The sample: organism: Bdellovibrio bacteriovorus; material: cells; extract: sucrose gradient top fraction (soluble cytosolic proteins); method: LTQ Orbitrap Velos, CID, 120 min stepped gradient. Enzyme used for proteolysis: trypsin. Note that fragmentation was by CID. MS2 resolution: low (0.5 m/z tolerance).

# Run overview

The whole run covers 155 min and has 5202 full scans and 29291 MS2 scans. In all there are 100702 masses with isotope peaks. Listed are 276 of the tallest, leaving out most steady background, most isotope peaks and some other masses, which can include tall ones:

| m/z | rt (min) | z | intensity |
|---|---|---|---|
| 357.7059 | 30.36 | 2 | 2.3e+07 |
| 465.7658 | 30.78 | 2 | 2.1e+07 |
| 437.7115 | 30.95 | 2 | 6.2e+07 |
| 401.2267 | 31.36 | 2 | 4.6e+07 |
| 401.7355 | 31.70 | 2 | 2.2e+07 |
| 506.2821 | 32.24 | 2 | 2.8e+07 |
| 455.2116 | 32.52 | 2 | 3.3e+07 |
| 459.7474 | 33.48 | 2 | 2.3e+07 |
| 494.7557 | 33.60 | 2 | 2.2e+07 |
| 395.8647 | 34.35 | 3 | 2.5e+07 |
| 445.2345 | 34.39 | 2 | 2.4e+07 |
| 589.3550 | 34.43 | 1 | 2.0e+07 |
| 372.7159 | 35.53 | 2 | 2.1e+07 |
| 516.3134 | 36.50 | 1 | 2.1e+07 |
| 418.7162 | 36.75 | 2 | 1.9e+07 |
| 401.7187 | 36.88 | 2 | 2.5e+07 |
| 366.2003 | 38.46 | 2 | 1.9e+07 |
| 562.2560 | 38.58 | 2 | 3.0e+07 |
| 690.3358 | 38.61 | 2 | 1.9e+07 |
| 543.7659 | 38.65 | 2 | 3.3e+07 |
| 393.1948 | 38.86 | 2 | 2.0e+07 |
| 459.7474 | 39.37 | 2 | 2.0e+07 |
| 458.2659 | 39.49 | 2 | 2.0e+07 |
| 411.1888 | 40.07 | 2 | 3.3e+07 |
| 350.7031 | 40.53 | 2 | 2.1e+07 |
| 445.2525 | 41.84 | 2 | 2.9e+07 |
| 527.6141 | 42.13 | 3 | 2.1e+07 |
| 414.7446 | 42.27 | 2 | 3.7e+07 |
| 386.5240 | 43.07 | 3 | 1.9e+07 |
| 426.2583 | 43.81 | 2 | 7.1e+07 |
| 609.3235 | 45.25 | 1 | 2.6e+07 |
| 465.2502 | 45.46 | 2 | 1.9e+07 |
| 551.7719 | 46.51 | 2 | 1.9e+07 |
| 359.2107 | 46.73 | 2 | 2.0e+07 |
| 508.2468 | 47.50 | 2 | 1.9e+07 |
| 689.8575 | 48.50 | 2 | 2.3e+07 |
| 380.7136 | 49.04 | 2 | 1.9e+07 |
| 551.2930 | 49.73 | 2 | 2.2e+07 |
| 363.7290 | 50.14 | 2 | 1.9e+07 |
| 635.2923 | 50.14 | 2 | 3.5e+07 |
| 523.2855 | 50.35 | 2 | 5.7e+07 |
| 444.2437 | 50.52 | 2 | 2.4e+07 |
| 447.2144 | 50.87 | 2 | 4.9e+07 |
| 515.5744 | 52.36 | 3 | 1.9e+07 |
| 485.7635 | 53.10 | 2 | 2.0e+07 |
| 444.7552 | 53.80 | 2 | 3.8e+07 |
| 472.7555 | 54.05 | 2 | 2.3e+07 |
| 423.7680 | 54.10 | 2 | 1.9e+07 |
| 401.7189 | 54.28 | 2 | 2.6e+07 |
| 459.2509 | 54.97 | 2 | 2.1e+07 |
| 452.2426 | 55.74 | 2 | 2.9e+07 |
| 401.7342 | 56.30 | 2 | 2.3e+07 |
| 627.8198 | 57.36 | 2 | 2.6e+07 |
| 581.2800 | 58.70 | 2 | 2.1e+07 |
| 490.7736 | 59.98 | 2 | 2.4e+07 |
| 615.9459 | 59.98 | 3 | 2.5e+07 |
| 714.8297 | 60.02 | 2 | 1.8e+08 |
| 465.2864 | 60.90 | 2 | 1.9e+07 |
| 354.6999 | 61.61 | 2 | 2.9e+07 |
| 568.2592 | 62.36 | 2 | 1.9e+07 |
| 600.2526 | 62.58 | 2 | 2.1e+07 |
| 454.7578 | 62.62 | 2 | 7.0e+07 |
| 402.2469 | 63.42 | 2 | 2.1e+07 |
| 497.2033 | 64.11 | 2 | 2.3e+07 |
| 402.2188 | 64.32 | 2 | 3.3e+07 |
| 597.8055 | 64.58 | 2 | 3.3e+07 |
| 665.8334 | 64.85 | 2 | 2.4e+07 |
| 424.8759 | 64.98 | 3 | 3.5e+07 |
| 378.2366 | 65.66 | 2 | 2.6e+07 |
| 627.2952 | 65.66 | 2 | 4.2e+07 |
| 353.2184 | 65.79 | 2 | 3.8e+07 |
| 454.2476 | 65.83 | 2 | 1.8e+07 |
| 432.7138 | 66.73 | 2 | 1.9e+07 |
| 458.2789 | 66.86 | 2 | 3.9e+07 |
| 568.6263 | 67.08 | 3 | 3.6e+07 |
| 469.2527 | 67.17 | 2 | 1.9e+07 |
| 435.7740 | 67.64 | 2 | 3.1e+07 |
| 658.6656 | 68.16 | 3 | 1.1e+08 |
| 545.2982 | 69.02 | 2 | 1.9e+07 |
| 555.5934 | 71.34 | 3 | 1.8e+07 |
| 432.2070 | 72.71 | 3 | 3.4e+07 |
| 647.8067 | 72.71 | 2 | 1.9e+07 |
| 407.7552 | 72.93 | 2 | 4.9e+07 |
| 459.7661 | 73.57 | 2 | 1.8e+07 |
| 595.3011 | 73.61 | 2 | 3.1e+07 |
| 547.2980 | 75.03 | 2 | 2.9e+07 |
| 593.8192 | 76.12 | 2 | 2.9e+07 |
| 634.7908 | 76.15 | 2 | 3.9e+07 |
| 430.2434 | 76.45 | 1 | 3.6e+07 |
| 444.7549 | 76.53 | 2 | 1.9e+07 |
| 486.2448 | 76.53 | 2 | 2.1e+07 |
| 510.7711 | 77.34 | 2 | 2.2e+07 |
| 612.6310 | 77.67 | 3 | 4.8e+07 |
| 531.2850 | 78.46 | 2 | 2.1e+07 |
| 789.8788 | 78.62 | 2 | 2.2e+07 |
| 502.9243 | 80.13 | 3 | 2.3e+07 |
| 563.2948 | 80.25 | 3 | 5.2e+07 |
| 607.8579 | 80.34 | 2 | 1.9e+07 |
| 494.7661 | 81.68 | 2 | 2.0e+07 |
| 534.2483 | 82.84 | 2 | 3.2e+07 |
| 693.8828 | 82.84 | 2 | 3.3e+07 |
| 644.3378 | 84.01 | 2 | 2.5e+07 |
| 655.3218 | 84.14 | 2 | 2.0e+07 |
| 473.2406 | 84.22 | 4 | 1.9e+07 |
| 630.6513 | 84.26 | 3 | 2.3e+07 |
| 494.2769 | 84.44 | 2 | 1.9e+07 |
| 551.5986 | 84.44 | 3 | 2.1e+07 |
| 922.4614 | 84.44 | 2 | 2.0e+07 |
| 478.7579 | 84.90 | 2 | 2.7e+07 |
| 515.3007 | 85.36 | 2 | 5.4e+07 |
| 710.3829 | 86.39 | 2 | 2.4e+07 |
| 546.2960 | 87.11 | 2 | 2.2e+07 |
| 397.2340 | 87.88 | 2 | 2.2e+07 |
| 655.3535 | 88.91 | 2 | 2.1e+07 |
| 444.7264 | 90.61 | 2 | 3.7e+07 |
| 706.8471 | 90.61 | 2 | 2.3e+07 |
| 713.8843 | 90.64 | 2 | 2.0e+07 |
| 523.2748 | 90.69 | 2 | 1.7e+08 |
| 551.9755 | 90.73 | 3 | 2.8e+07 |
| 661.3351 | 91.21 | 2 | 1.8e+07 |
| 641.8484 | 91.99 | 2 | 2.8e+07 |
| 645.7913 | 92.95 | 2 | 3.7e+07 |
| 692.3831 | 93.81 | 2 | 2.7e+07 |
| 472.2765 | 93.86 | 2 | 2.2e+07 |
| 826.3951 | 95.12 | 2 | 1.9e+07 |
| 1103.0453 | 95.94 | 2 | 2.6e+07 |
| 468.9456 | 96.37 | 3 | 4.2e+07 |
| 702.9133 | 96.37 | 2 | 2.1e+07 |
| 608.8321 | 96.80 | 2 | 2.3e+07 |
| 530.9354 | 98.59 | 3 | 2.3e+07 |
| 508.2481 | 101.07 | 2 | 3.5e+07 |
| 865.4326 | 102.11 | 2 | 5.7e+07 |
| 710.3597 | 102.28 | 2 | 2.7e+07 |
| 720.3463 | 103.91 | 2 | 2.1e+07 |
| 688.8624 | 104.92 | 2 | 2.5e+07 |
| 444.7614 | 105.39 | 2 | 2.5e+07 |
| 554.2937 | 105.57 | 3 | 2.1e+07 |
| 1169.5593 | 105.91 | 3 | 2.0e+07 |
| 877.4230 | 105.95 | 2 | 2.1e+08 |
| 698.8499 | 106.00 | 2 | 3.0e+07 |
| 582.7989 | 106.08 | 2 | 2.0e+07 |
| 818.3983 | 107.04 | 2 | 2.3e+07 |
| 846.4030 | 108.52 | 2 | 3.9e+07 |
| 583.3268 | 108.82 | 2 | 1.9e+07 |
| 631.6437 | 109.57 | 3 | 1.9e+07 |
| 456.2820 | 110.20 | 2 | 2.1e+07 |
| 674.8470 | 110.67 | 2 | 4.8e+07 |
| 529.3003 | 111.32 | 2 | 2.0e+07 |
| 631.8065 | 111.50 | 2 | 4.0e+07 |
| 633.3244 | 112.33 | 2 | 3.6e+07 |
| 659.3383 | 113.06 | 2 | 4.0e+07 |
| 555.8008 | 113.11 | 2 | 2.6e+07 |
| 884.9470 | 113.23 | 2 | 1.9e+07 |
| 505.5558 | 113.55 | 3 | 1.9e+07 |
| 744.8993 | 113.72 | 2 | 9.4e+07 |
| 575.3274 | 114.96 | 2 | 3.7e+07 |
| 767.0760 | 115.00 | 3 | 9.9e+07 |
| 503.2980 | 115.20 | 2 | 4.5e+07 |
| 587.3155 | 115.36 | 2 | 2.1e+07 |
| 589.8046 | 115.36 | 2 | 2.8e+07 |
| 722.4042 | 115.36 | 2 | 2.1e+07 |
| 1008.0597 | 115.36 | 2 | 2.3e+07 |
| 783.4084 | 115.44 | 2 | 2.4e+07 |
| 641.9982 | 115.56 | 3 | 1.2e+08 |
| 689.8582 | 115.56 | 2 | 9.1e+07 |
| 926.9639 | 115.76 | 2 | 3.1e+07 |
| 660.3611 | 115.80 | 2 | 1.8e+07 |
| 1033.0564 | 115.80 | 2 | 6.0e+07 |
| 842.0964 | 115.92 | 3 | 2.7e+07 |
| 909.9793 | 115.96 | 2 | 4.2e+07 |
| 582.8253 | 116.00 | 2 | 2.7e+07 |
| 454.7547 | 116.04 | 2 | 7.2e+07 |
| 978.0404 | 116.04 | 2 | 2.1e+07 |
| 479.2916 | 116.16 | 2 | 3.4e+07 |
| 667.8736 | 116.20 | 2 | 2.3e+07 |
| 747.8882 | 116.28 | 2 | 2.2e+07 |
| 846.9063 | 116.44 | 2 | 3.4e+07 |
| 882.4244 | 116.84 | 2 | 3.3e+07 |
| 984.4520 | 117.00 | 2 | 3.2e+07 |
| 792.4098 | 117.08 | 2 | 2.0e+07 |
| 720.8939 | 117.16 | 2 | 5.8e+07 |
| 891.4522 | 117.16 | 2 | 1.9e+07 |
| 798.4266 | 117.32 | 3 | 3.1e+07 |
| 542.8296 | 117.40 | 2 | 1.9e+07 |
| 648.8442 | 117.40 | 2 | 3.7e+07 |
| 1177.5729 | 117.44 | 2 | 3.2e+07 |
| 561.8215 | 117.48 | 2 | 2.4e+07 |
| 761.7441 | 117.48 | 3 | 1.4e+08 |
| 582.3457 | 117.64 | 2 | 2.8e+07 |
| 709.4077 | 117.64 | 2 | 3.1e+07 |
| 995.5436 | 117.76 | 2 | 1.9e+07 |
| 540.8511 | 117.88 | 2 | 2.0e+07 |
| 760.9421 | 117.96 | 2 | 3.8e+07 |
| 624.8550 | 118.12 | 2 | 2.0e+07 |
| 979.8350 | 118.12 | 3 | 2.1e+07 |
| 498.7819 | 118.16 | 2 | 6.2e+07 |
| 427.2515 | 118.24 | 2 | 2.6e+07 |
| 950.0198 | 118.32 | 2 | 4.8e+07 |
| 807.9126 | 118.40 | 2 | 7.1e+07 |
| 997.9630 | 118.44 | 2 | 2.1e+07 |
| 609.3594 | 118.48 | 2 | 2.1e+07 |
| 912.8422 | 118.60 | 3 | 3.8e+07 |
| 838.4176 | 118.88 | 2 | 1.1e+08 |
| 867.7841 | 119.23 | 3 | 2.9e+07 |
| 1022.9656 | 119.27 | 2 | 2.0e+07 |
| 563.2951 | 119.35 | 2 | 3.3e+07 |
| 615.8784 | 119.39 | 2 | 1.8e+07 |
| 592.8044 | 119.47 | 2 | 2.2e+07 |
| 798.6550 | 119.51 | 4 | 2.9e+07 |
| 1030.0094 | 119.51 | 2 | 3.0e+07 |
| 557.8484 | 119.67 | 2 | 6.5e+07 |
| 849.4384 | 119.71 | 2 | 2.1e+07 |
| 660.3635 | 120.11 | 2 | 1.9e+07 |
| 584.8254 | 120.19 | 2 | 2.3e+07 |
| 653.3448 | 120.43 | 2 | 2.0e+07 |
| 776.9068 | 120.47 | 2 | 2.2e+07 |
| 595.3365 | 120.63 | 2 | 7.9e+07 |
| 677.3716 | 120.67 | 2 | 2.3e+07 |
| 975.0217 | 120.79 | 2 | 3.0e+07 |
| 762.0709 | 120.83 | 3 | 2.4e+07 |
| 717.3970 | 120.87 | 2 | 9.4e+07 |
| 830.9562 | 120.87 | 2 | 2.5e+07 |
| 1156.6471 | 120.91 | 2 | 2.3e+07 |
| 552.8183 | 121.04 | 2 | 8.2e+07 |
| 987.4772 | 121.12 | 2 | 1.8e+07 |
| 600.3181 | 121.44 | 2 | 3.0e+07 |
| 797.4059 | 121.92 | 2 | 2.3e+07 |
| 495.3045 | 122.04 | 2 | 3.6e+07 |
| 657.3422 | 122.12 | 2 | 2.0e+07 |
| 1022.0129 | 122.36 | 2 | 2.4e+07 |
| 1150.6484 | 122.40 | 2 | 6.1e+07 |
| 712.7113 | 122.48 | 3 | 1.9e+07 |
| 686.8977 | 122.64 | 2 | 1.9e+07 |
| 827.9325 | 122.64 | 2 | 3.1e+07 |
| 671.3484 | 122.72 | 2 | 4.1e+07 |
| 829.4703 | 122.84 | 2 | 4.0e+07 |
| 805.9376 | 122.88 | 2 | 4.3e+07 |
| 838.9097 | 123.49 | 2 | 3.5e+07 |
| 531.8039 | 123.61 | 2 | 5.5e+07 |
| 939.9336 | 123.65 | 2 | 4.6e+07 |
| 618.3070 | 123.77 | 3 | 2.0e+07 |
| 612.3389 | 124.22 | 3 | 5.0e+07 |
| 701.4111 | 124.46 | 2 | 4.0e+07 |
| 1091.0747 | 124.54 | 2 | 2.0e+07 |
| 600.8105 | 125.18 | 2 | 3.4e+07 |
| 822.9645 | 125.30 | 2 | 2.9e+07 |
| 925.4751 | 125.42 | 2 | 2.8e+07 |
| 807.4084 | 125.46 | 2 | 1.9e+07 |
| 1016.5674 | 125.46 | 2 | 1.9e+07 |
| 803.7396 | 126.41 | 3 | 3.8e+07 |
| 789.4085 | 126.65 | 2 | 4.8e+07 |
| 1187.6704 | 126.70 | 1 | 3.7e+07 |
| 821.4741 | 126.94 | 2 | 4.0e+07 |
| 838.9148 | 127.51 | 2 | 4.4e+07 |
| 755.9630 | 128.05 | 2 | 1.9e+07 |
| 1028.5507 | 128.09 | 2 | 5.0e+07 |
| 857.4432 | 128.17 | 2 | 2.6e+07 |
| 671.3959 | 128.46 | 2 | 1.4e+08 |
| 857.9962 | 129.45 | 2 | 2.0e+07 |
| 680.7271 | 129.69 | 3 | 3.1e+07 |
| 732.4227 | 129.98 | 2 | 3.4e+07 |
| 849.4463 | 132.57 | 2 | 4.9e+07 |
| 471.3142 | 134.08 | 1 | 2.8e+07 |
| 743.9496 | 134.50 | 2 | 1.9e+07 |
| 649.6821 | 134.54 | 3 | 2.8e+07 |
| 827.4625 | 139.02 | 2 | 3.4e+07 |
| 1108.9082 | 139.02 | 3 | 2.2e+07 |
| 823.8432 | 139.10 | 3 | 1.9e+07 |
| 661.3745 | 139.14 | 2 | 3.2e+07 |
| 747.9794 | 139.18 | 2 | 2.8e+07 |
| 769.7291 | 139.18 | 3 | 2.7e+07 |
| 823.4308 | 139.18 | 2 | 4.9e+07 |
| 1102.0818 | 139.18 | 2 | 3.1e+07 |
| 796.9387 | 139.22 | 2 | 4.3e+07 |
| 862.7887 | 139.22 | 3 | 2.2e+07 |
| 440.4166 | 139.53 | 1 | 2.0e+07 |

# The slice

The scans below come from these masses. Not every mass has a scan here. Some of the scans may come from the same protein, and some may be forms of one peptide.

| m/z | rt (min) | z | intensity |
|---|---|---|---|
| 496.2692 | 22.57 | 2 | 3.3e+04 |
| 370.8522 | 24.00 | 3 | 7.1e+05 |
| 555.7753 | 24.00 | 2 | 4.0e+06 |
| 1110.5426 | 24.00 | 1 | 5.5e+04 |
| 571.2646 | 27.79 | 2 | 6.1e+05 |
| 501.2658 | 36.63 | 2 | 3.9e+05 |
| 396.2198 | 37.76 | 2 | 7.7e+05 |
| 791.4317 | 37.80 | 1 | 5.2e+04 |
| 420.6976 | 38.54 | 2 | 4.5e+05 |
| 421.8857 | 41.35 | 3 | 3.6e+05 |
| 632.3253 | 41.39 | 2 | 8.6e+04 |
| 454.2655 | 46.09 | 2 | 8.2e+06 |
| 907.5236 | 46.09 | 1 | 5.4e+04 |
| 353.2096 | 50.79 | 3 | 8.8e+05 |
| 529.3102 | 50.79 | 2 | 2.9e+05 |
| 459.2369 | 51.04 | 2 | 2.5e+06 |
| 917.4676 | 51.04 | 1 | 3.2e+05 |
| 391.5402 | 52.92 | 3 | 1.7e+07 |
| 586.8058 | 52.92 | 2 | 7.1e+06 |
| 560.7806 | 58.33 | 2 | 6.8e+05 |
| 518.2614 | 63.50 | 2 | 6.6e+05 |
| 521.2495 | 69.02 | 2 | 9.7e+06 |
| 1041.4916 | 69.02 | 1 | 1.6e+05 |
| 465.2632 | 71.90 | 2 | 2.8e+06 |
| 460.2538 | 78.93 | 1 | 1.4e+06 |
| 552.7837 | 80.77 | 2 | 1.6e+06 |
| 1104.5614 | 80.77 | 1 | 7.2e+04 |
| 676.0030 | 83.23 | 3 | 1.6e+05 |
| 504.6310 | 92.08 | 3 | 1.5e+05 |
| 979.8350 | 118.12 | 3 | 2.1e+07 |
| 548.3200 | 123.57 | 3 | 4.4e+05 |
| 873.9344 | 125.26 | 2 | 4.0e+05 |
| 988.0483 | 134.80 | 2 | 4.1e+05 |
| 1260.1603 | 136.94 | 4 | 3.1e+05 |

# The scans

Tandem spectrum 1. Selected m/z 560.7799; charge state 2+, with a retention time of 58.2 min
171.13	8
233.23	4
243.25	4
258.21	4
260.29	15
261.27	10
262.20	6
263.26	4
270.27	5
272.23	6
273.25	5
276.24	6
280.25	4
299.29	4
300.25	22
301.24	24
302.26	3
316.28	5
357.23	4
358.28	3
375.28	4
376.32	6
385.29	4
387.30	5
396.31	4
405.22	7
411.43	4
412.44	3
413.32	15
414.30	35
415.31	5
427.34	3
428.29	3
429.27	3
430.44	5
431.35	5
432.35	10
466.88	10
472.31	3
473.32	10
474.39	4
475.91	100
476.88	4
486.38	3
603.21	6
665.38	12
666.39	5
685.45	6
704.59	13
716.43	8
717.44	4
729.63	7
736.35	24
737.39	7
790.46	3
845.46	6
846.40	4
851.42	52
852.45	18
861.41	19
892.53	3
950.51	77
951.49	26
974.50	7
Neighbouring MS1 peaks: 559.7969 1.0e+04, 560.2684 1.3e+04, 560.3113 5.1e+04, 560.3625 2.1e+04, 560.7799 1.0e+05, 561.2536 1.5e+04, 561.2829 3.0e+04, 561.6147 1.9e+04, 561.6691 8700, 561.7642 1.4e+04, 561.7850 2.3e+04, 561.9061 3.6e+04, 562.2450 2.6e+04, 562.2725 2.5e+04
Candidate sequences:
1. AVVDAM(ox)IEEK - high
Ions assigned: y8++ (475.91) | y8 (950.51) | y7 (851.42) | y8 M+1 (951.49) | y6 (736.35) | y7 M+1 (852.45) | y5 (665.38) | y8-H2O++ (466.88) | b2 (171.13) | b7 (716.43) | y3 (405.22) | b9 (974.50) | y6 M+1 (737.39) | b8 (845.46) | y2 (276.24) | y3-H2O (387.30) | b3 (270.27) | y5 M+1 (666.39) | a4 (357.23) | b8 M+1 (846.40) | y2-H2O (258.21) | b4 (385.29) | b7 M+1 (717.44) | a5 (428.29)

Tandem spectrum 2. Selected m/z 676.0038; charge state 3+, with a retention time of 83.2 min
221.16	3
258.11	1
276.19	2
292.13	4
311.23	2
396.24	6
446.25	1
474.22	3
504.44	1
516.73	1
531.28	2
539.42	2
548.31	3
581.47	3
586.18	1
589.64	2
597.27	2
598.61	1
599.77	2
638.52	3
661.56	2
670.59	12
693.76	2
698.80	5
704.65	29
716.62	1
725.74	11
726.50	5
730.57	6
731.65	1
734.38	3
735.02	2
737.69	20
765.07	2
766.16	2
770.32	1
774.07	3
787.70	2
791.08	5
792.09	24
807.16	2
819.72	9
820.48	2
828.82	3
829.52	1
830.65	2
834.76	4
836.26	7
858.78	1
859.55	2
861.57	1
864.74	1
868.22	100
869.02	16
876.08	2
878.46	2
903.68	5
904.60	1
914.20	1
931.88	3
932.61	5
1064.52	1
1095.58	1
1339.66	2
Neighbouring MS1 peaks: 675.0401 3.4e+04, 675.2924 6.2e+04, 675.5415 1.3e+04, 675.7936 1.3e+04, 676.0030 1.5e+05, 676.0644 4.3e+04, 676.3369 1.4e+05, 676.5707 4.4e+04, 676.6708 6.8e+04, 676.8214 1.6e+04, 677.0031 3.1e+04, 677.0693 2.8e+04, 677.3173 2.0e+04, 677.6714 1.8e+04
Candidate sequences: not identified

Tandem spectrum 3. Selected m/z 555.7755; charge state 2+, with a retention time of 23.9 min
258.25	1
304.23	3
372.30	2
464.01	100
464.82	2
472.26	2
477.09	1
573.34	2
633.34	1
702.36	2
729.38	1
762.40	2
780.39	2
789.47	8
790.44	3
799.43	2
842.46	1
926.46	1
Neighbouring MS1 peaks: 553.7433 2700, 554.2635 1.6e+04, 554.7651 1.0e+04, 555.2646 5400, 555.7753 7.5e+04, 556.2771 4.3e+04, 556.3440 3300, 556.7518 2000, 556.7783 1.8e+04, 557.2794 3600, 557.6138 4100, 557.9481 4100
Candidate sequences:
1. SPHSETPVEK - high
Ions assigned: y8++ (464.01) | y7 (789.47) | b3-H2O (304.23) | y7 M+1 (790.44) | y6 (702.36) | y4 (472.26)

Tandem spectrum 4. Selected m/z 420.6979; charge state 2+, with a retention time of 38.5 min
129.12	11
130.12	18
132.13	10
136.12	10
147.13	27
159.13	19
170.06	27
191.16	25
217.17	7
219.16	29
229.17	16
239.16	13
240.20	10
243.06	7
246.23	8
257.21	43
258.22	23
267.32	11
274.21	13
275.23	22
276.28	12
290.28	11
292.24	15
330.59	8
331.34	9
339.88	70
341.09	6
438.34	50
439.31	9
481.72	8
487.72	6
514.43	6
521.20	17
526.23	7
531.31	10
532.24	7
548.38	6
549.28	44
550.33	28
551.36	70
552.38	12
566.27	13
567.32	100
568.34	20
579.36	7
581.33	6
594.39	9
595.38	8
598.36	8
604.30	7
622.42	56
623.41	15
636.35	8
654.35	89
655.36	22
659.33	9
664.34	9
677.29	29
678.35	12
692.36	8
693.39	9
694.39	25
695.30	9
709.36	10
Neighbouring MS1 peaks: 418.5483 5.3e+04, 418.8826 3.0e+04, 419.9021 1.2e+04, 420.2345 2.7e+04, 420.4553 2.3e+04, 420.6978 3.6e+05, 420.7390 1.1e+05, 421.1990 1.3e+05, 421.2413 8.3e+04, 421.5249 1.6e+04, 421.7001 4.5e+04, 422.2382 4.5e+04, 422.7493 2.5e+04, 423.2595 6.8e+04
Candidate sequences:
1. MSAFQEK - high
Ions assigned: y4 (551.36) | y5 (622.42) | b2 (219.16) | b6-NH3 (677.29) | y1 (147.13) | a2 (191.16) | b6 (694.39) | y1-NH3 (130.12) | y5 M+1 (623.41) | b6-NH3 M+1 (678.35) | y4 M+1 (552.38) | y1-H2O (129.12) | b3 (290.28) | y6 (709.36) | b6 M+1 (695.30) | y6-NH3 (692.36) | y5-H2O (604.30) | b5-NH3 (548.38)

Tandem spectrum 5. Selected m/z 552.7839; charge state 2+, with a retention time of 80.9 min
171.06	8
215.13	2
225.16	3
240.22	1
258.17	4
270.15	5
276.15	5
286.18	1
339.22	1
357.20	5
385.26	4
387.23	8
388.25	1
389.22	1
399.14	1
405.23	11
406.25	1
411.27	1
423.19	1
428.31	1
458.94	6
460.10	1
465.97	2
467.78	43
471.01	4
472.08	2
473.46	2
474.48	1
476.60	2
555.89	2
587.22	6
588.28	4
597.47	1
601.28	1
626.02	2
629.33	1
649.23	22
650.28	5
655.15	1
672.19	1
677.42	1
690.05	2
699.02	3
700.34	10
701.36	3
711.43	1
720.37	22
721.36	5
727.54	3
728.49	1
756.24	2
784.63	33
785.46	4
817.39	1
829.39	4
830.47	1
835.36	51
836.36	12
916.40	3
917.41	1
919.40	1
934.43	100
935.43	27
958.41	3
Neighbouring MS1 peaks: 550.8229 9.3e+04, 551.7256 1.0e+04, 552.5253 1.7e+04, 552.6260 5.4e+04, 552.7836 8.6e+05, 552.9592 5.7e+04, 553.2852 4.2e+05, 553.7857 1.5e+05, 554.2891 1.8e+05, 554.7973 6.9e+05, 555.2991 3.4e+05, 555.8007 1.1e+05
Relative to scan 1, this peptide measures about 15.99 Da lighter. Shared peaks include scan 1's b2, b3, b4, y2 and y3. Moved by the same mass: that scan's b7 to 700.34, b8 to 829.39, b9 to 958.41, y5 to 649.23, y6 to 720.37.
Candidate sequences:
1. AVVDAMIEEK - high
Ions assigned: y8 (934.43) | y7 (835.36) | y8++ (467.78) | y8 M+1 (935.43) | y5 (649.23) | y6 (720.37) | y7 M+1 (836.36) | y3 (405.23) | b7 (700.34) | b2 (171.06) | y3-H2O (387.23) | b6 (587.22) | a4 (357.20) | b3 (270.15) | y5 M+1 (650.28) | y2 (276.15) | y6 M+1 (721.36) | b4 (385.26) | y2-H2O (258.17) | b8 (829.39) | b7 M+1 (701.36) | b9 (958.41) | y8-H2O (916.40) | y3 M+1 (406.25) | b8 M+1 (830.47)

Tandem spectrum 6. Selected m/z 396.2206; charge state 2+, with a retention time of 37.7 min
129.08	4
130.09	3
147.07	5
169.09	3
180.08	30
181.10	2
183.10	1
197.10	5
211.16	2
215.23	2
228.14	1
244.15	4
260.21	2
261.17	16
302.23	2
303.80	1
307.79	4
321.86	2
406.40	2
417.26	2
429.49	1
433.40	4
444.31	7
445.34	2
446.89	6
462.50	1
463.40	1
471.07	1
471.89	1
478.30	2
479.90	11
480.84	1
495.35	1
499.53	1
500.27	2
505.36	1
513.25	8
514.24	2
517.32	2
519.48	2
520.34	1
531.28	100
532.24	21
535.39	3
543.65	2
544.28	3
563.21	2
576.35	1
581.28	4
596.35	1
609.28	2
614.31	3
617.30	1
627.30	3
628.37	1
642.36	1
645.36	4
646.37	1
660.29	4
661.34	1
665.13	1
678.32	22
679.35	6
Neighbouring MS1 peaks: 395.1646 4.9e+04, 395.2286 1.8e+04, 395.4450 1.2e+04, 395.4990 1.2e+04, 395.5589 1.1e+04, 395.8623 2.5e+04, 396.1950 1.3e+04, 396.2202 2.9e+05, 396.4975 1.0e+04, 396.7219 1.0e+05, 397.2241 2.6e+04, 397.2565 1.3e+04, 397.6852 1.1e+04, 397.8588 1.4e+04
Candidate sequences:
1. LM(ox)SSPLK - fairly high
Ions assigned: y5 (531.28) | y6 (678.32) | b2 (261.17) | y5-H2O (513.25) | y4 (444.31) | y6 M+1 (679.35) | y1 (147.07) | b6 (645.36) | y1-H2O (129.08) | y6-H2O (660.29) | b6-H2O (627.30) | y4 M+1 (445.34) | b6 M+1 (646.37) | b6-H2O M+1 (628.37)

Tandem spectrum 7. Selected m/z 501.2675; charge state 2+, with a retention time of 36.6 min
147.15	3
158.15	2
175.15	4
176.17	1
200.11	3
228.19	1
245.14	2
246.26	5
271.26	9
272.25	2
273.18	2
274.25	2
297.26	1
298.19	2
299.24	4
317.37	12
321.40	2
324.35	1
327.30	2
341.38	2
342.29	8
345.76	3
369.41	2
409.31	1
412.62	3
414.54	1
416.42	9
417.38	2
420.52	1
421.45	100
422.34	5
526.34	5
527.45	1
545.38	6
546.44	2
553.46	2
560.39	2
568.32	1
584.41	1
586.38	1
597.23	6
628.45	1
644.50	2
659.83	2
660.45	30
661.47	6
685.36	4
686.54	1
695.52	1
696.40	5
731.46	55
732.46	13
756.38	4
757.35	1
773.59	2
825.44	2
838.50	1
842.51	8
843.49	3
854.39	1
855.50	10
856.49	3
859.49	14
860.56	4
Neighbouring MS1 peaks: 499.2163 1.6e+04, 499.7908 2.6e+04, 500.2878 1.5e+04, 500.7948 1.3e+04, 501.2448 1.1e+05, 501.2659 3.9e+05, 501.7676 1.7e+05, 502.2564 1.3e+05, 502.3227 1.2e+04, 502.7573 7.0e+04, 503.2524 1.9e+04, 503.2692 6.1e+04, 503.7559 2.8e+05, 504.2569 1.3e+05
Candidate sequences:
1. AAQADEVAVK - high
Ions assigned: y8-H2O++ (421.45) | y7 (731.46) | y6 (660.45) | y8 (859.49) | y7 M+1 (732.46) | y3 (317.37) | b9 (855.50) | b3 (271.26) | y4 (416.42) | y8-NH3 (842.51) | b4 (342.29) | y6 M+1 (661.47) | y5 (545.38) | y2 (246.26) | b7 (685.36) | y3-H2O (299.24) | y8 M+1 (860.56) | b8 (756.38) | b9 M+1 (856.49) | y1 (147.15) | y8-NH3 M+1 (843.49) | y5 M+1 (546.44) | y4 M+1 (417.38) | b7 M+1 (686.54) | b8 M+1 (757.35)

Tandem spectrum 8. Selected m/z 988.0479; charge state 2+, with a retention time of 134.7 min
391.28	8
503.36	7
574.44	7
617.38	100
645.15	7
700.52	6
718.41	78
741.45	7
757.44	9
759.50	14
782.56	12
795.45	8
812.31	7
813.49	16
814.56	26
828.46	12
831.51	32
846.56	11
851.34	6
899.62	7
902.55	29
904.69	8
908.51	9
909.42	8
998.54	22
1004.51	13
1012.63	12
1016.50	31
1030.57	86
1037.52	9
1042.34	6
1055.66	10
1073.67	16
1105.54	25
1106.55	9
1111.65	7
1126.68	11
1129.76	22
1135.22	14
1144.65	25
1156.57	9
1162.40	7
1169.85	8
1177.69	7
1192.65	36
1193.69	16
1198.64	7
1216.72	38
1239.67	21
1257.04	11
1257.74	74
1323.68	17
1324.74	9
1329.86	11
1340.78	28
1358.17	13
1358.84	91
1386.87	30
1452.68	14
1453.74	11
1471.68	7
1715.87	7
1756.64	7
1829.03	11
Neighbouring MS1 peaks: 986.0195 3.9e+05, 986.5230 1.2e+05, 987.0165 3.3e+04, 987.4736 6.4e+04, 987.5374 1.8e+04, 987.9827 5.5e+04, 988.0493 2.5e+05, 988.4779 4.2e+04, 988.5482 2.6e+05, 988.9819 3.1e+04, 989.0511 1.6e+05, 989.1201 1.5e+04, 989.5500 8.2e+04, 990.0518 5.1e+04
Candidate sequences: no peptide assigned

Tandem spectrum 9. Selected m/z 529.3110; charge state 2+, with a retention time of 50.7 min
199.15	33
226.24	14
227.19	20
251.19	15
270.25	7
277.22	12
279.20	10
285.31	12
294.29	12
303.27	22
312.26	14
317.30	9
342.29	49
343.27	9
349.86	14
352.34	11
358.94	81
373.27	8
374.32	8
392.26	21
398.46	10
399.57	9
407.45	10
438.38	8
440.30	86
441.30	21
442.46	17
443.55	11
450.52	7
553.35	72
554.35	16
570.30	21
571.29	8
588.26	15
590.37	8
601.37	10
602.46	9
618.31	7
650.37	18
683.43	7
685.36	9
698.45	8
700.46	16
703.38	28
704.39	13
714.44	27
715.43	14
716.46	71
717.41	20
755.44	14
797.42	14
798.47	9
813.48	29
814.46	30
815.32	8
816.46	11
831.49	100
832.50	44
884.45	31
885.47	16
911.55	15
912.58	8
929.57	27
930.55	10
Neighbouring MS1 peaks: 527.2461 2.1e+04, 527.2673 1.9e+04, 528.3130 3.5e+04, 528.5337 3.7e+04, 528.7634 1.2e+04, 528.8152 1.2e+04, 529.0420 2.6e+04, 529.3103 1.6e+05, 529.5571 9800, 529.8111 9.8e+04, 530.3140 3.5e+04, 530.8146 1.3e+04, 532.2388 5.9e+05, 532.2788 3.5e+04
Candidate sequences:
1. LLDYLHRK - high
Ions assigned: y6 (831.49) | y3 (440.30) | y5++ (358.94) | y4 (553.35) | y5 (716.46) | b3 (342.29) | y6 M+1 (832.50) | a2 (199.15) | y6-NH3 (814.46) | y6-H2O (813.48) | y2 (303.27) | y3 M+1 (441.30) | b2 (227.19) | y5 M+1 (717.41) | y4 M+1 (554.35) | b7 (911.55) | b6 (755.44) | y4++ (277.22) | y6-NH3 M+1 (815.32) | y5-H2O (698.45) | b7 M+1 (912.58) | a5 (590.37) | b5 (618.31)

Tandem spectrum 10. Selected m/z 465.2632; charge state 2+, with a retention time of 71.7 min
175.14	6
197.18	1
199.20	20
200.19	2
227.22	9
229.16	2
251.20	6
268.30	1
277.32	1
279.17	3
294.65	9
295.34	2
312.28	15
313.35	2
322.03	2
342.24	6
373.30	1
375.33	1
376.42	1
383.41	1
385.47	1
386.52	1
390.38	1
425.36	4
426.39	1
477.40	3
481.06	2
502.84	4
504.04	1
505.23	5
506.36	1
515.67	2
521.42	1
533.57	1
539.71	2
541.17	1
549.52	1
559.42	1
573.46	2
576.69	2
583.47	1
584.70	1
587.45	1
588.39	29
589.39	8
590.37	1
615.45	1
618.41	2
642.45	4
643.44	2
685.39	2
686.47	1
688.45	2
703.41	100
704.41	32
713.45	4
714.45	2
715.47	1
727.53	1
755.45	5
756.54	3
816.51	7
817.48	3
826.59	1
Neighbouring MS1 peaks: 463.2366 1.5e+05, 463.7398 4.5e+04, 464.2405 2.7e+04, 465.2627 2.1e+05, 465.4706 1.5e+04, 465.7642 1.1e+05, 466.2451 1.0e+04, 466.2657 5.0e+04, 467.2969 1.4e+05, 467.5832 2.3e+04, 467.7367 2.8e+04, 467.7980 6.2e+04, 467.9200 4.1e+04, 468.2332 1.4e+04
Relative to scan 9, the neutral mass is about 128.10 Da lighter. The peaks in common include scan 9's b2, b3, b5 and b6. Shifted by that mass, divided by the ion's charge: that scan's y2 to 175.14 (y1 here), y3 to 312.28 (y2 here), y4 to 425.36 (y3 here), y5 to 588.39 (y4 here), y5++ to 294.65 (y4++ here).
Candidate sequences:
1. LLDYLHR - high
Ions assigned: y5 (703.41) | y5 M+1 (704.41) | y4 (588.39) | a2 (199.20) | y2 (312.28) | b2 (227.22) | y4++ (294.65) | y4 M+1 (589.39) | y6 (816.51) | b3 (342.24) | y1 (175.14) | b6 (755.45) | b4 (505.23) | y3 (425.36) | y6 M+1 (817.48) | a4 (477.40) | b6 M+1 (756.54) | b5 (618.41) | b4 M+1 (506.36) | y3 M+1 (426.39)

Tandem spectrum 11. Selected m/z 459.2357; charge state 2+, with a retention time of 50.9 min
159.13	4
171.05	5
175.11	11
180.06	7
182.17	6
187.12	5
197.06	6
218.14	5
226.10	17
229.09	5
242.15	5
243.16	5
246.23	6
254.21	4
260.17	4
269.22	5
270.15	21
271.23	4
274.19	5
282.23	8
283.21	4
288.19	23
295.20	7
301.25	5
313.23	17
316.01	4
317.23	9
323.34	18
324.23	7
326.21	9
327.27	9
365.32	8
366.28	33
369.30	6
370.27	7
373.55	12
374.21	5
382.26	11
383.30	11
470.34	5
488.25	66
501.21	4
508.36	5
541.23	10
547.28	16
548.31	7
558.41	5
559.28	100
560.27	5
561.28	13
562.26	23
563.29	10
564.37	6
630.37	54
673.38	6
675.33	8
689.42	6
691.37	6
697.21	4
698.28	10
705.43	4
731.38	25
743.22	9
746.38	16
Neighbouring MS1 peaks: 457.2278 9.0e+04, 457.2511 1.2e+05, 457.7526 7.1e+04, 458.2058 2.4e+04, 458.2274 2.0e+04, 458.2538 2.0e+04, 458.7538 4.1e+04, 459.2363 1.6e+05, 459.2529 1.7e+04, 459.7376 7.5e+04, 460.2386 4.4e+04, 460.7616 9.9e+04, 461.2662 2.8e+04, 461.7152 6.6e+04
Candidate sequences:
1. DATAAEALR - high
Ions assigned: y5 (559.28) | y4 (488.25) | y6 (630.37) | y7++ (366.28) | y7 (731.38) | y2 or b3 (288.19) | y2-H2O or b3-H2O (270.15) | y1 (175.11) | b6-H2O (541.23) | b8 (743.22) | y5 M+1 (560.27) | b2 (187.12) | y4-H2O (470.34) | a2 (159.13) | a3 (260.17)

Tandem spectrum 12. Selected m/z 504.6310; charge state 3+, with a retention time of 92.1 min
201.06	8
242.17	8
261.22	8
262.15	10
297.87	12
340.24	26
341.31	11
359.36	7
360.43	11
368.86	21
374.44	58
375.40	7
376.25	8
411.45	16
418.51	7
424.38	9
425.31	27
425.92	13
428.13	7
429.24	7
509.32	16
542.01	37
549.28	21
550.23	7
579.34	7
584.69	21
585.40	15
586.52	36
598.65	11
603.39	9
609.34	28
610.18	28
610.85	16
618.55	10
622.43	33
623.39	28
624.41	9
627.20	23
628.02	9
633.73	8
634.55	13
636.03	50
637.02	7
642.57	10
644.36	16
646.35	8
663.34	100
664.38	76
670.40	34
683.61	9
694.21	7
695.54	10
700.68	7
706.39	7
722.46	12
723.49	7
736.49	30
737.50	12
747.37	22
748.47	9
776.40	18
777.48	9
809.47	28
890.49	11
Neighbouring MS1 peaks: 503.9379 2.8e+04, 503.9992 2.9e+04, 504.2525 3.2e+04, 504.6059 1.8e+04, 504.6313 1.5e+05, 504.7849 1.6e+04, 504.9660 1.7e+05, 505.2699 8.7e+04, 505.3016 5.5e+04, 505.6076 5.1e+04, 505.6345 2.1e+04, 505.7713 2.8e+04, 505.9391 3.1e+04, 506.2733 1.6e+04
Candidate sequences:
1. LKVPAININDSVTK - high
Ions assigned: y6 (663.34) | y12++ (636.03) | y11++ (586.52) | b6 (622.43) | b7 (736.49) | b8++ (425.31) | b7++ (368.86) | y5 (549.28) | y7 (776.40) | b5 (509.32) | b7 M+1 (737.50) | y8 (890.49) | b13++ (683.61) | y7 M+1 (777.48) | b2 (242.17) | y6-NH3 (646.35) | y5 M+1 (550.23)

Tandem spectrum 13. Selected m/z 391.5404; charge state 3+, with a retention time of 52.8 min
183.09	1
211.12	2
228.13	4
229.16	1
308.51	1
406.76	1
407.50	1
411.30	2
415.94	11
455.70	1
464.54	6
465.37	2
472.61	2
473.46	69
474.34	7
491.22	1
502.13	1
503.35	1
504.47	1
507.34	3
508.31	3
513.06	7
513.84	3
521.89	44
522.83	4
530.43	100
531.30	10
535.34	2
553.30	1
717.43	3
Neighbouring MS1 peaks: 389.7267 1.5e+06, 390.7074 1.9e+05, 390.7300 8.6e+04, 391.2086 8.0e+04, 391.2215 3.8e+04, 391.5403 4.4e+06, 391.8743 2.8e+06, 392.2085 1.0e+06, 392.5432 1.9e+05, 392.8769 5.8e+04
Candidate sequences:
1. INDLTNHFAK - high
Ions assigned: y9++ (530.43) | y8++ (473.46) | y7++ (415.94) | b2 (228.13) | y6 (717.43) | b2-NH3 (211.12)

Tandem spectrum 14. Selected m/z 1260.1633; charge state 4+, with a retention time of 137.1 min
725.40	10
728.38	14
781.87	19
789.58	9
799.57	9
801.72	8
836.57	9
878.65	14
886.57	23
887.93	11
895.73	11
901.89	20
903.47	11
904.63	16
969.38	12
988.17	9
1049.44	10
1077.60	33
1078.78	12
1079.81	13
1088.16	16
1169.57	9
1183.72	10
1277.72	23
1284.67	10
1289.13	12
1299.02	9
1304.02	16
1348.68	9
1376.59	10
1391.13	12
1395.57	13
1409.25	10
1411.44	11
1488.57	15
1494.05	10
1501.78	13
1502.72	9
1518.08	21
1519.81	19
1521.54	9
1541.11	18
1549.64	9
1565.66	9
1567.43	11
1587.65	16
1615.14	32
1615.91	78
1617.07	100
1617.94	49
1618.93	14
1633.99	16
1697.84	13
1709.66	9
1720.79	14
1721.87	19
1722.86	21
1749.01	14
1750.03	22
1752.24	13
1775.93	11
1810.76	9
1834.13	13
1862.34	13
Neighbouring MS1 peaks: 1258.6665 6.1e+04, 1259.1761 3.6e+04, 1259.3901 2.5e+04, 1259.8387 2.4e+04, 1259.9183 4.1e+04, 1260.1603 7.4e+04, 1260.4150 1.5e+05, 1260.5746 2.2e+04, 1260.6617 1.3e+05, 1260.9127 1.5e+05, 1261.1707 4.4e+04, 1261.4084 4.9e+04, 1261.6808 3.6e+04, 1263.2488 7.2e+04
Candidate sequences: no confident match

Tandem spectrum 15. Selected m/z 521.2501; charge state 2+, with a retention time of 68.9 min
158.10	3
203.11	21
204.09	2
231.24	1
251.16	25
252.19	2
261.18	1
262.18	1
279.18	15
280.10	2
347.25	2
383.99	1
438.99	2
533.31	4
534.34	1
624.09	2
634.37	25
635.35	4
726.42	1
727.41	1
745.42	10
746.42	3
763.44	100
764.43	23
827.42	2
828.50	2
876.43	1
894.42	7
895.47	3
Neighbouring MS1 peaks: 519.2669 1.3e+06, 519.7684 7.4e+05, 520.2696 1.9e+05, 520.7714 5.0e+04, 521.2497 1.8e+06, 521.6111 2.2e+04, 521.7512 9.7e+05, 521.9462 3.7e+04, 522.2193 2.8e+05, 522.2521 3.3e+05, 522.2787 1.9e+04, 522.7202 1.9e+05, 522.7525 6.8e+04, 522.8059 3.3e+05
Candidate sequences:
1. FMETDASLK - high
Ions assigned: y7 (763.44) | a2 (251.16) | y6 (634.37) | y7 M+1 (764.43) | b2 (279.18) | y7-H2O (745.42) | y8 (894.42) | y6 M+1 (635.35) | y5 (533.31) | y3 (347.25) | y8-H2O (876.43) | y5 M+1 (534.34)

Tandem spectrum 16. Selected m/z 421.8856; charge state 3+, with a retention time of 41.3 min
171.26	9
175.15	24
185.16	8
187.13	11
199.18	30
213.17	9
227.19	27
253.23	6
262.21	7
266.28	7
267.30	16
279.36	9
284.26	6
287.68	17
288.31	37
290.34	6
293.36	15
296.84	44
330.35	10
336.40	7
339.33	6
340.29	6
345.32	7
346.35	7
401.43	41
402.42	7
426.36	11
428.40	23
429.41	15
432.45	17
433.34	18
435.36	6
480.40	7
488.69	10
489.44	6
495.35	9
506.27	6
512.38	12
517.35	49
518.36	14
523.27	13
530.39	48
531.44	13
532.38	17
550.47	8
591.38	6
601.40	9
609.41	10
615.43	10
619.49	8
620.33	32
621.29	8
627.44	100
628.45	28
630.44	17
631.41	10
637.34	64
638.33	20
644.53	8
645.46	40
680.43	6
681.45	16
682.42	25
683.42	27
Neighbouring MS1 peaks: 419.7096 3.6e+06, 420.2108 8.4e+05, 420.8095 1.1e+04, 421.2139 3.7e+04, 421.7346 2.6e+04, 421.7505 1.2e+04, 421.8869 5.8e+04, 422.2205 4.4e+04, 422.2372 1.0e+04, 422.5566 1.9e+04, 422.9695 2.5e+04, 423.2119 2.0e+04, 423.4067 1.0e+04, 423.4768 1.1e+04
Candidate sequences:
1. SNHSPNPEIIR - high
Ions assigned: y5 (627.44) | b6 (637.34) | y4 (530.39) | y3 (401.43) | y2 (288.31) | y5 M+1 (628.45) | y1 (175.15) | b6 M+1 (638.33) | b8++ (432.45) | y4 M+1 (531.44) | b5 (523.27) | y4-H2O (512.38) | b9++ (488.69) | b2-NH3 (185.16) | b5++ (262.21) | y3 M+1 (402.42) | b5-NH3 (506.27) | b5-H2O++ (253.23) | b3 (339.33)

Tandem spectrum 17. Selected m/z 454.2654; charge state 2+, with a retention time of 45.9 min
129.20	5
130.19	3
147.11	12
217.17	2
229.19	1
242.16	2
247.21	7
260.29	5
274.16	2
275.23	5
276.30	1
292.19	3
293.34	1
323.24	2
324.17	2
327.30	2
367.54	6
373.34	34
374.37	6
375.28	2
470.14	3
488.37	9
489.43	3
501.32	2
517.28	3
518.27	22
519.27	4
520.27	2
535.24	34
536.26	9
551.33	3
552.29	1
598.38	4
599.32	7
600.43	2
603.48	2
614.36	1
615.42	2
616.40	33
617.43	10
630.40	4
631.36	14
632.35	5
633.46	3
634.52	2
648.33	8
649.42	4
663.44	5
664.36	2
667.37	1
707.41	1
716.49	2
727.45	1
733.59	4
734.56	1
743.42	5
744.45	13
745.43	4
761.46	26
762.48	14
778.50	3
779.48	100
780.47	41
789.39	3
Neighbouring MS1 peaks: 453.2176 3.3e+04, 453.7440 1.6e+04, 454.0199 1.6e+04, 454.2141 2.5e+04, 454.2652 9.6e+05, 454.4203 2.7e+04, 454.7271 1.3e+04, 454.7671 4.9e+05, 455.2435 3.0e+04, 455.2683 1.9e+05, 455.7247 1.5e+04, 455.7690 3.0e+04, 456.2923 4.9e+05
Candidate sequences:
1. KYQDLIK - high
Ions assigned: y6 (779.48) | y6 M+1 (780.47) | y3 (373.34) | b4 (535.24) | y5 (616.40) | b6 (761.46) | b4-NH3 (518.27) | b5-NH3 (631.36) | b6-NH3 (744.45) | y1 (147.11) | y5 M+1 (617.43) | b4 M+1 (536.26) | y4 (488.37) | b5 (648.33) | y5-NH3 (599.32) | y3 M+1 (374.37) | b5-NH3 M+1 (632.35) | b6-H2O (743.42) | b2-NH3 (275.23) | y2 (260.29) | y1-H2O (129.20) | b6-NH3 M+1 (745.43) | b4-NH3 M+1 (519.27) | b5-H2O (630.40) | b5 M+1 (649.42) | y5-H2O (598.38) | b2 (292.19) | b4-H2O (517.28) | y4 M+1 (489.43) | y5-NH3 M+1 (600.43)

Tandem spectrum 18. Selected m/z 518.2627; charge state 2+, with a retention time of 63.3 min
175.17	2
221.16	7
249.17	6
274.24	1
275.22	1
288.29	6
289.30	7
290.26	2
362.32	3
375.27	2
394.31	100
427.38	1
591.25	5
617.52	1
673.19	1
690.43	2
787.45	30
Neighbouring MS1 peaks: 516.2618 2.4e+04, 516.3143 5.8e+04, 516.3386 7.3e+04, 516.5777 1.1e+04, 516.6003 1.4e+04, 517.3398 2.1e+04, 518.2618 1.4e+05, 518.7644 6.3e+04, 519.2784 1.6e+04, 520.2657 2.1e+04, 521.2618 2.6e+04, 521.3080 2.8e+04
Candidate sequences:
1. TFPVEAPM(ox)K - fairly high
Ions assigned: y7++ (394.31) | y7 (787.45) | a2 (221.16) | b2 (249.17) | y5 (591.25)

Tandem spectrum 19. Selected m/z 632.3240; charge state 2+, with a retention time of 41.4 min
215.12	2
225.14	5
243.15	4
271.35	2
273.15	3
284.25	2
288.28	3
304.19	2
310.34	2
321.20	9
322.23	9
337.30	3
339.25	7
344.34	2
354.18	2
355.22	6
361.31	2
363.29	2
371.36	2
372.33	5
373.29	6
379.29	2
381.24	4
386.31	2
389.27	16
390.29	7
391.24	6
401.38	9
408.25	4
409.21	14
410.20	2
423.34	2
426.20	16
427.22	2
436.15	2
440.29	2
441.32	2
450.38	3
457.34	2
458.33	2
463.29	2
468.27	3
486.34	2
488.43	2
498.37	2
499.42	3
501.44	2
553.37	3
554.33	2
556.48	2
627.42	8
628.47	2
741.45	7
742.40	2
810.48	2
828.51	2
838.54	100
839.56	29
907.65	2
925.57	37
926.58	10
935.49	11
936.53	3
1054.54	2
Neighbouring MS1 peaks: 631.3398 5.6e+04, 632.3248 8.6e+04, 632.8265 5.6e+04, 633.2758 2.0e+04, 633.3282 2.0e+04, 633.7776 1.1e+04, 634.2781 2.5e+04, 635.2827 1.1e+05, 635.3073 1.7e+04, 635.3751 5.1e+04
The same neutral mass as scan 16, at another charge and at about the same time. Recurring here: scan 16's b3, y2, y3 and y5.
Candidate sequences:
1. SNHSPNPEIIR - high
Ions assigned: y7 (838.54) | y8 (925.57) | y7 M+1 (839.56) | b4 (426.20) | b4-NH3 (409.21) | y8 M+1 (926.58) | b3-NH3 (322.23) | b3-H2O (321.20) | y3 (401.38) | y5 (627.42) | y6 (741.45) | b3 (339.25) | b4-H2O (408.25) | y2 (288.28) | y8-H2O (907.65) | y6 M+1 (742.40) | b4 M+1 (427.22) | b4-NH3 M+1 (410.20) | y5 M+1 (628.47)

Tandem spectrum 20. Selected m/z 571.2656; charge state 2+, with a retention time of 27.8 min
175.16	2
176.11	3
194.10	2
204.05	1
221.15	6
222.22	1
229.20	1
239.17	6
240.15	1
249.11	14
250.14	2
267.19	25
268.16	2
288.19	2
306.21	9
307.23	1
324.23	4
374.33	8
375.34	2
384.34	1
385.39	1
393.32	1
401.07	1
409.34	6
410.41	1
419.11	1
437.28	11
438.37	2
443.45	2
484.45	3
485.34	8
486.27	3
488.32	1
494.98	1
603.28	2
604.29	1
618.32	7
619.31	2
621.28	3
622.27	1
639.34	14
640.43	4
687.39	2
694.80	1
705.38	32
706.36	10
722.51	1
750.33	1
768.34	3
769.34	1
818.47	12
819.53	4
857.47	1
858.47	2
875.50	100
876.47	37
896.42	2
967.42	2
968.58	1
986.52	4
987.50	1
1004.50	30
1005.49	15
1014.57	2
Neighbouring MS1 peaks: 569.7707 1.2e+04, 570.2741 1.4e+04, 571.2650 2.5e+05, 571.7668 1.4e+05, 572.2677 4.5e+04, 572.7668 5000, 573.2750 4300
Candidate sequences:
1. HEGLSDEQAR - high
Ions assigned: y8 (875.50) | y8 M+1 (876.47) | y6 (705.38) | y9 (1004.50) | b2 (267.19) | y9 M+1 (1005.49) | b6 (639.34) | b2-H2O (249.11) | y7 (818.47) | b4 (437.28) | y6 M+1 (706.36) | b3-H2O (306.21) | y3 (374.33) | y4-H2O (485.34) | y5 (618.32) | a4 (409.34) | a2 (239.17) | b3 (324.23) | y9-H2O (986.52) | y7 M+1 (819.53) | b6 M+1 (640.43) | b7 (768.34) | b6-H2O (621.28) | y5 M+1 (619.31) | b8 (896.42) | y3 M+1 (375.34) | b6-H2O M+1 (622.27) | b7 M+1 (769.34)

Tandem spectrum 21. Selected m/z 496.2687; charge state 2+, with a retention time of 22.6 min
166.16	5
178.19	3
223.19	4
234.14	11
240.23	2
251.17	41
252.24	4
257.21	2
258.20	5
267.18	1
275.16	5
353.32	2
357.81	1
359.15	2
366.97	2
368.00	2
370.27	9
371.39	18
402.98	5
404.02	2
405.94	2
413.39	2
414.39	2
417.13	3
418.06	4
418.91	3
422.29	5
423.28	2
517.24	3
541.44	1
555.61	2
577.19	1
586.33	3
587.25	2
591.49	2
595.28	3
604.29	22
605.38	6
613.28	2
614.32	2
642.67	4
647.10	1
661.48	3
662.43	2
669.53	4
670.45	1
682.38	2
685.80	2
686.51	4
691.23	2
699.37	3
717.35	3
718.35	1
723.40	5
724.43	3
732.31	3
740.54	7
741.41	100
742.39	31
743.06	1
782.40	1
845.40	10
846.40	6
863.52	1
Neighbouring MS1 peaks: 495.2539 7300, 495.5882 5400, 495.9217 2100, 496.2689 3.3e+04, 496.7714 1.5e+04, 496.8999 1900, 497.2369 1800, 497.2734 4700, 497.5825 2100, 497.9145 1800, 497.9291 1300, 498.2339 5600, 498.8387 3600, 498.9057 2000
Candidate sequences:
1. IHHESLQK - high
Ions assigned: y6 (741.41) | b2 (251.17) | y6 M+1 (742.39) | y5 or b5 (604.29) | y6++ (371.39) | b2-NH3 (234.14) | b7 (845.40) | y3-H2O or b3-H2O (370.27) | b7 M+1 (846.40) | y6-H2O (723.40) | y2 (275.16) | y2-NH3 (258.20) | a2 (223.19) | b6-H2O (699.37) | b4 (517.24) | b6 (717.35) | b6 M+1 (718.35)

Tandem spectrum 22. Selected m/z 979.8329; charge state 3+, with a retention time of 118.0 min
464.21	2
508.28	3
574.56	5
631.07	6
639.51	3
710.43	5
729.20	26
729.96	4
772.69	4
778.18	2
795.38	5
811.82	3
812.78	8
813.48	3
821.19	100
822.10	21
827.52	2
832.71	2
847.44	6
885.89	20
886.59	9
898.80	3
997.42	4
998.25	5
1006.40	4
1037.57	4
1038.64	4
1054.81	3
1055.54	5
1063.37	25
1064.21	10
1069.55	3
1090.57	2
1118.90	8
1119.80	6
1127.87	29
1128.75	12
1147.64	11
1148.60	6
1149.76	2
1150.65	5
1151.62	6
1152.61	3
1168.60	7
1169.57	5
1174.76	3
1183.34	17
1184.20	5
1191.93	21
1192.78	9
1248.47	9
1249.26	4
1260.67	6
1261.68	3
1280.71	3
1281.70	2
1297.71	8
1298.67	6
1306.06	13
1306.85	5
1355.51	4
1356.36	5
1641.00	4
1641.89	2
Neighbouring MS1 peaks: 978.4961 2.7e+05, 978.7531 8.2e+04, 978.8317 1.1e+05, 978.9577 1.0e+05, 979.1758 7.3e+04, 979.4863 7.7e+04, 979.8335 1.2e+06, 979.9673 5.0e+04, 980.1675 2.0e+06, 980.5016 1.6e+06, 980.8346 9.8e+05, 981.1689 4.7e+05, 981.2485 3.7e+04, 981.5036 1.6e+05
Candidate sequences: not identified

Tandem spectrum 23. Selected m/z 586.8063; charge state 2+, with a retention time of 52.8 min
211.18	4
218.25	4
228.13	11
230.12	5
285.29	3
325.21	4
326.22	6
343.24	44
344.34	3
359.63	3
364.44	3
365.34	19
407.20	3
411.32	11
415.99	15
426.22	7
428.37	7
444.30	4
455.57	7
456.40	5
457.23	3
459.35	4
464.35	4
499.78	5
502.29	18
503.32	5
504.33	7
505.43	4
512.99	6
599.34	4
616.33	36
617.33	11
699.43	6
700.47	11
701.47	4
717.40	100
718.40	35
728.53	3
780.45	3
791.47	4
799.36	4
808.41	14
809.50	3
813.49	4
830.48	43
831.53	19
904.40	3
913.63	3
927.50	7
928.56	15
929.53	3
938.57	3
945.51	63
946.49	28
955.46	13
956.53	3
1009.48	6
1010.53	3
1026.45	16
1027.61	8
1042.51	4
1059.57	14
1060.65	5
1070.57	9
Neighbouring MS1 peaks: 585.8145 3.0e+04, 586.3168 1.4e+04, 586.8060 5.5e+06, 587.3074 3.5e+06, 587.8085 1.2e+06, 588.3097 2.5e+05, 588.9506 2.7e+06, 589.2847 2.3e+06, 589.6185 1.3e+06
The same neutral mass as scan 13, at another charge and at about the same time. The peaks in common include scan 13's b2, y6 and y7++.
Candidate sequences:
1. INDLTNHFAK - high
Ions assigned: y6 (717.40) | y8 (945.51) | b3 (343.24) | y7 (830.48) | y5 (616.33) | y6 M+1 (718.40) | y8 M+1 (946.49) | y3 (365.34) | y7 M+1 (831.53) | y4 (502.29) | b9 (1026.45) | y8-NH3 (928.56) | y7++ (415.99) | b7 (808.41) | y9 (1059.57) | b8 (955.46) | b2 (228.13) | y5 M+1 (617.33) | b9 M+1 (1027.61) | y6-H2O (699.43) | b3-NH3 (326.22) | b9-NH3 (1009.48) | y9 M+1 (1060.65) | y4 M+1 (503.32) | y5-NH3 (599.34) | y2 (218.25) | b3-H2O (325.21) | y9-NH3 (1042.51) | b2-NH3 (211.18) | y7-NH3 (813.49) | b7-NH3 (791.47) | b9-NH3 M+1 (1010.53) | b7 M+1 (809.50) | y8-NH3 M+1 (929.53) | b8 M+1 (956.53) | a7 (780.45)

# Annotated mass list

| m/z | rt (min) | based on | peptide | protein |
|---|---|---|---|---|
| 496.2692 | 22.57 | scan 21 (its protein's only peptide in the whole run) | IHHESLQK | Uncharacterized protein (Q6MRR0) (rests on one peptide) |
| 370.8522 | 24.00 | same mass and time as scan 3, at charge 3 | SPHSETPVEK | CBS domain-containing protein (Q6MIF6) |
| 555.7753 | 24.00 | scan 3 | SPHSETPVEK | CBS domain-containing protein (Q6MIF6) |
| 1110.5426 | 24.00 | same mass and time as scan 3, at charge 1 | SPHSETPVEK | CBS domain-containing protein (Q6MIF6) |
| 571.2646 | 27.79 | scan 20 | HEGLSDEQAR | maeA |
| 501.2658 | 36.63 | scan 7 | AAQADEVAVK | maeA |
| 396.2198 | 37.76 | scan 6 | LM(ox)SSPLK | CBS domain-containing protein (Q6MIF6) |
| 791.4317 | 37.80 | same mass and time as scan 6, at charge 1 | LM(ox)SSPLK | CBS domain-containing protein (Q6MIF6) |
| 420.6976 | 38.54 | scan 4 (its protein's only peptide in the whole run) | MSAFQEK | Putative hydrolase (Q6MN37) (rests on one peptide) |
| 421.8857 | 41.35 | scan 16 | SNHSPNPEIIR | ubiE |
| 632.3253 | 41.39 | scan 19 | SNHSPNPEIIR | ubiE |
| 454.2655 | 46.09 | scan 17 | KYQDLIK | rpsO |
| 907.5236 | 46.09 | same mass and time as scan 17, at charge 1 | KYQDLIK | rpsO |
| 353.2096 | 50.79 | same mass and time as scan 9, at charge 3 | LLDYLHRK | rpsO |
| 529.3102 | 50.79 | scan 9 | LLDYLHRK | rpsO |
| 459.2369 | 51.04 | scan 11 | DATAAEALR | CBS domain-containing protein (Q6MIF6) |
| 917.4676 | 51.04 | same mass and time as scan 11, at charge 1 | DATAAEALR | CBS domain-containing protein (Q6MIF6) |
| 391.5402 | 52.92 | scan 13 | INDLTNHFAK | rpsO |
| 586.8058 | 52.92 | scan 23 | INDLTNHFAK | rpsO |
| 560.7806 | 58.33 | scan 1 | AVVDAM(ox)IEEK | CBS domain-containing protein (Q6MIF6) |
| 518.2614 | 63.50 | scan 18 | TFPVEAPM(ox)K | CBS domain-containing protein (Q6MIF6) |
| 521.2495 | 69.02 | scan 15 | FMETDASLK | sodB |
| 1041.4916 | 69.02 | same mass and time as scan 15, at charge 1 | FMETDASLK | sodB |
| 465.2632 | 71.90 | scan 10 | LLDYLHR | rpsO |
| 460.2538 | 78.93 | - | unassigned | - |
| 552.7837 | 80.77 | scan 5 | AVVDAMIEEK | CBS domain-containing protein (Q6MIF6) |
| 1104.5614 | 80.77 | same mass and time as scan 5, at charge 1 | AVVDAMIEEK | CBS domain-containing protein (Q6MIF6) |
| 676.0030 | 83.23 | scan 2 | unassigned | - |
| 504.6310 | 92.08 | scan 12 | LKVPAININDSVTK | ahcY |
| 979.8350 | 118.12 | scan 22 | unassigned | - |
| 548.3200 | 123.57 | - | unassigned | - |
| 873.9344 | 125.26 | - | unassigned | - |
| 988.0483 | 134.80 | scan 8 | unassigned | - |
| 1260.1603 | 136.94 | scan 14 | unassigned | - |

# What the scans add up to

- Scans 1, 3, 5, 6, 11 and 18: 5 peptides of CBS domain-containing protein (Bd3203, Q6MIF6). These scans cover residues 19-27 and 59-94 of its 156 residues.
- Scans 7 and 20: 2 peptides of NAD-dependent malic enzyme (maeA, Q6MJE4). These scans cover residues 320-329 and 529-538 of its 565 residues.
- Scans 9, 10, 13, 17 and 23: 4 peptides of Small ribosomal subunit protein uS15 (rpsO, Q6MMS3). These scans cover residues 36-45, 66-73 and 77-83 of its 89 residues.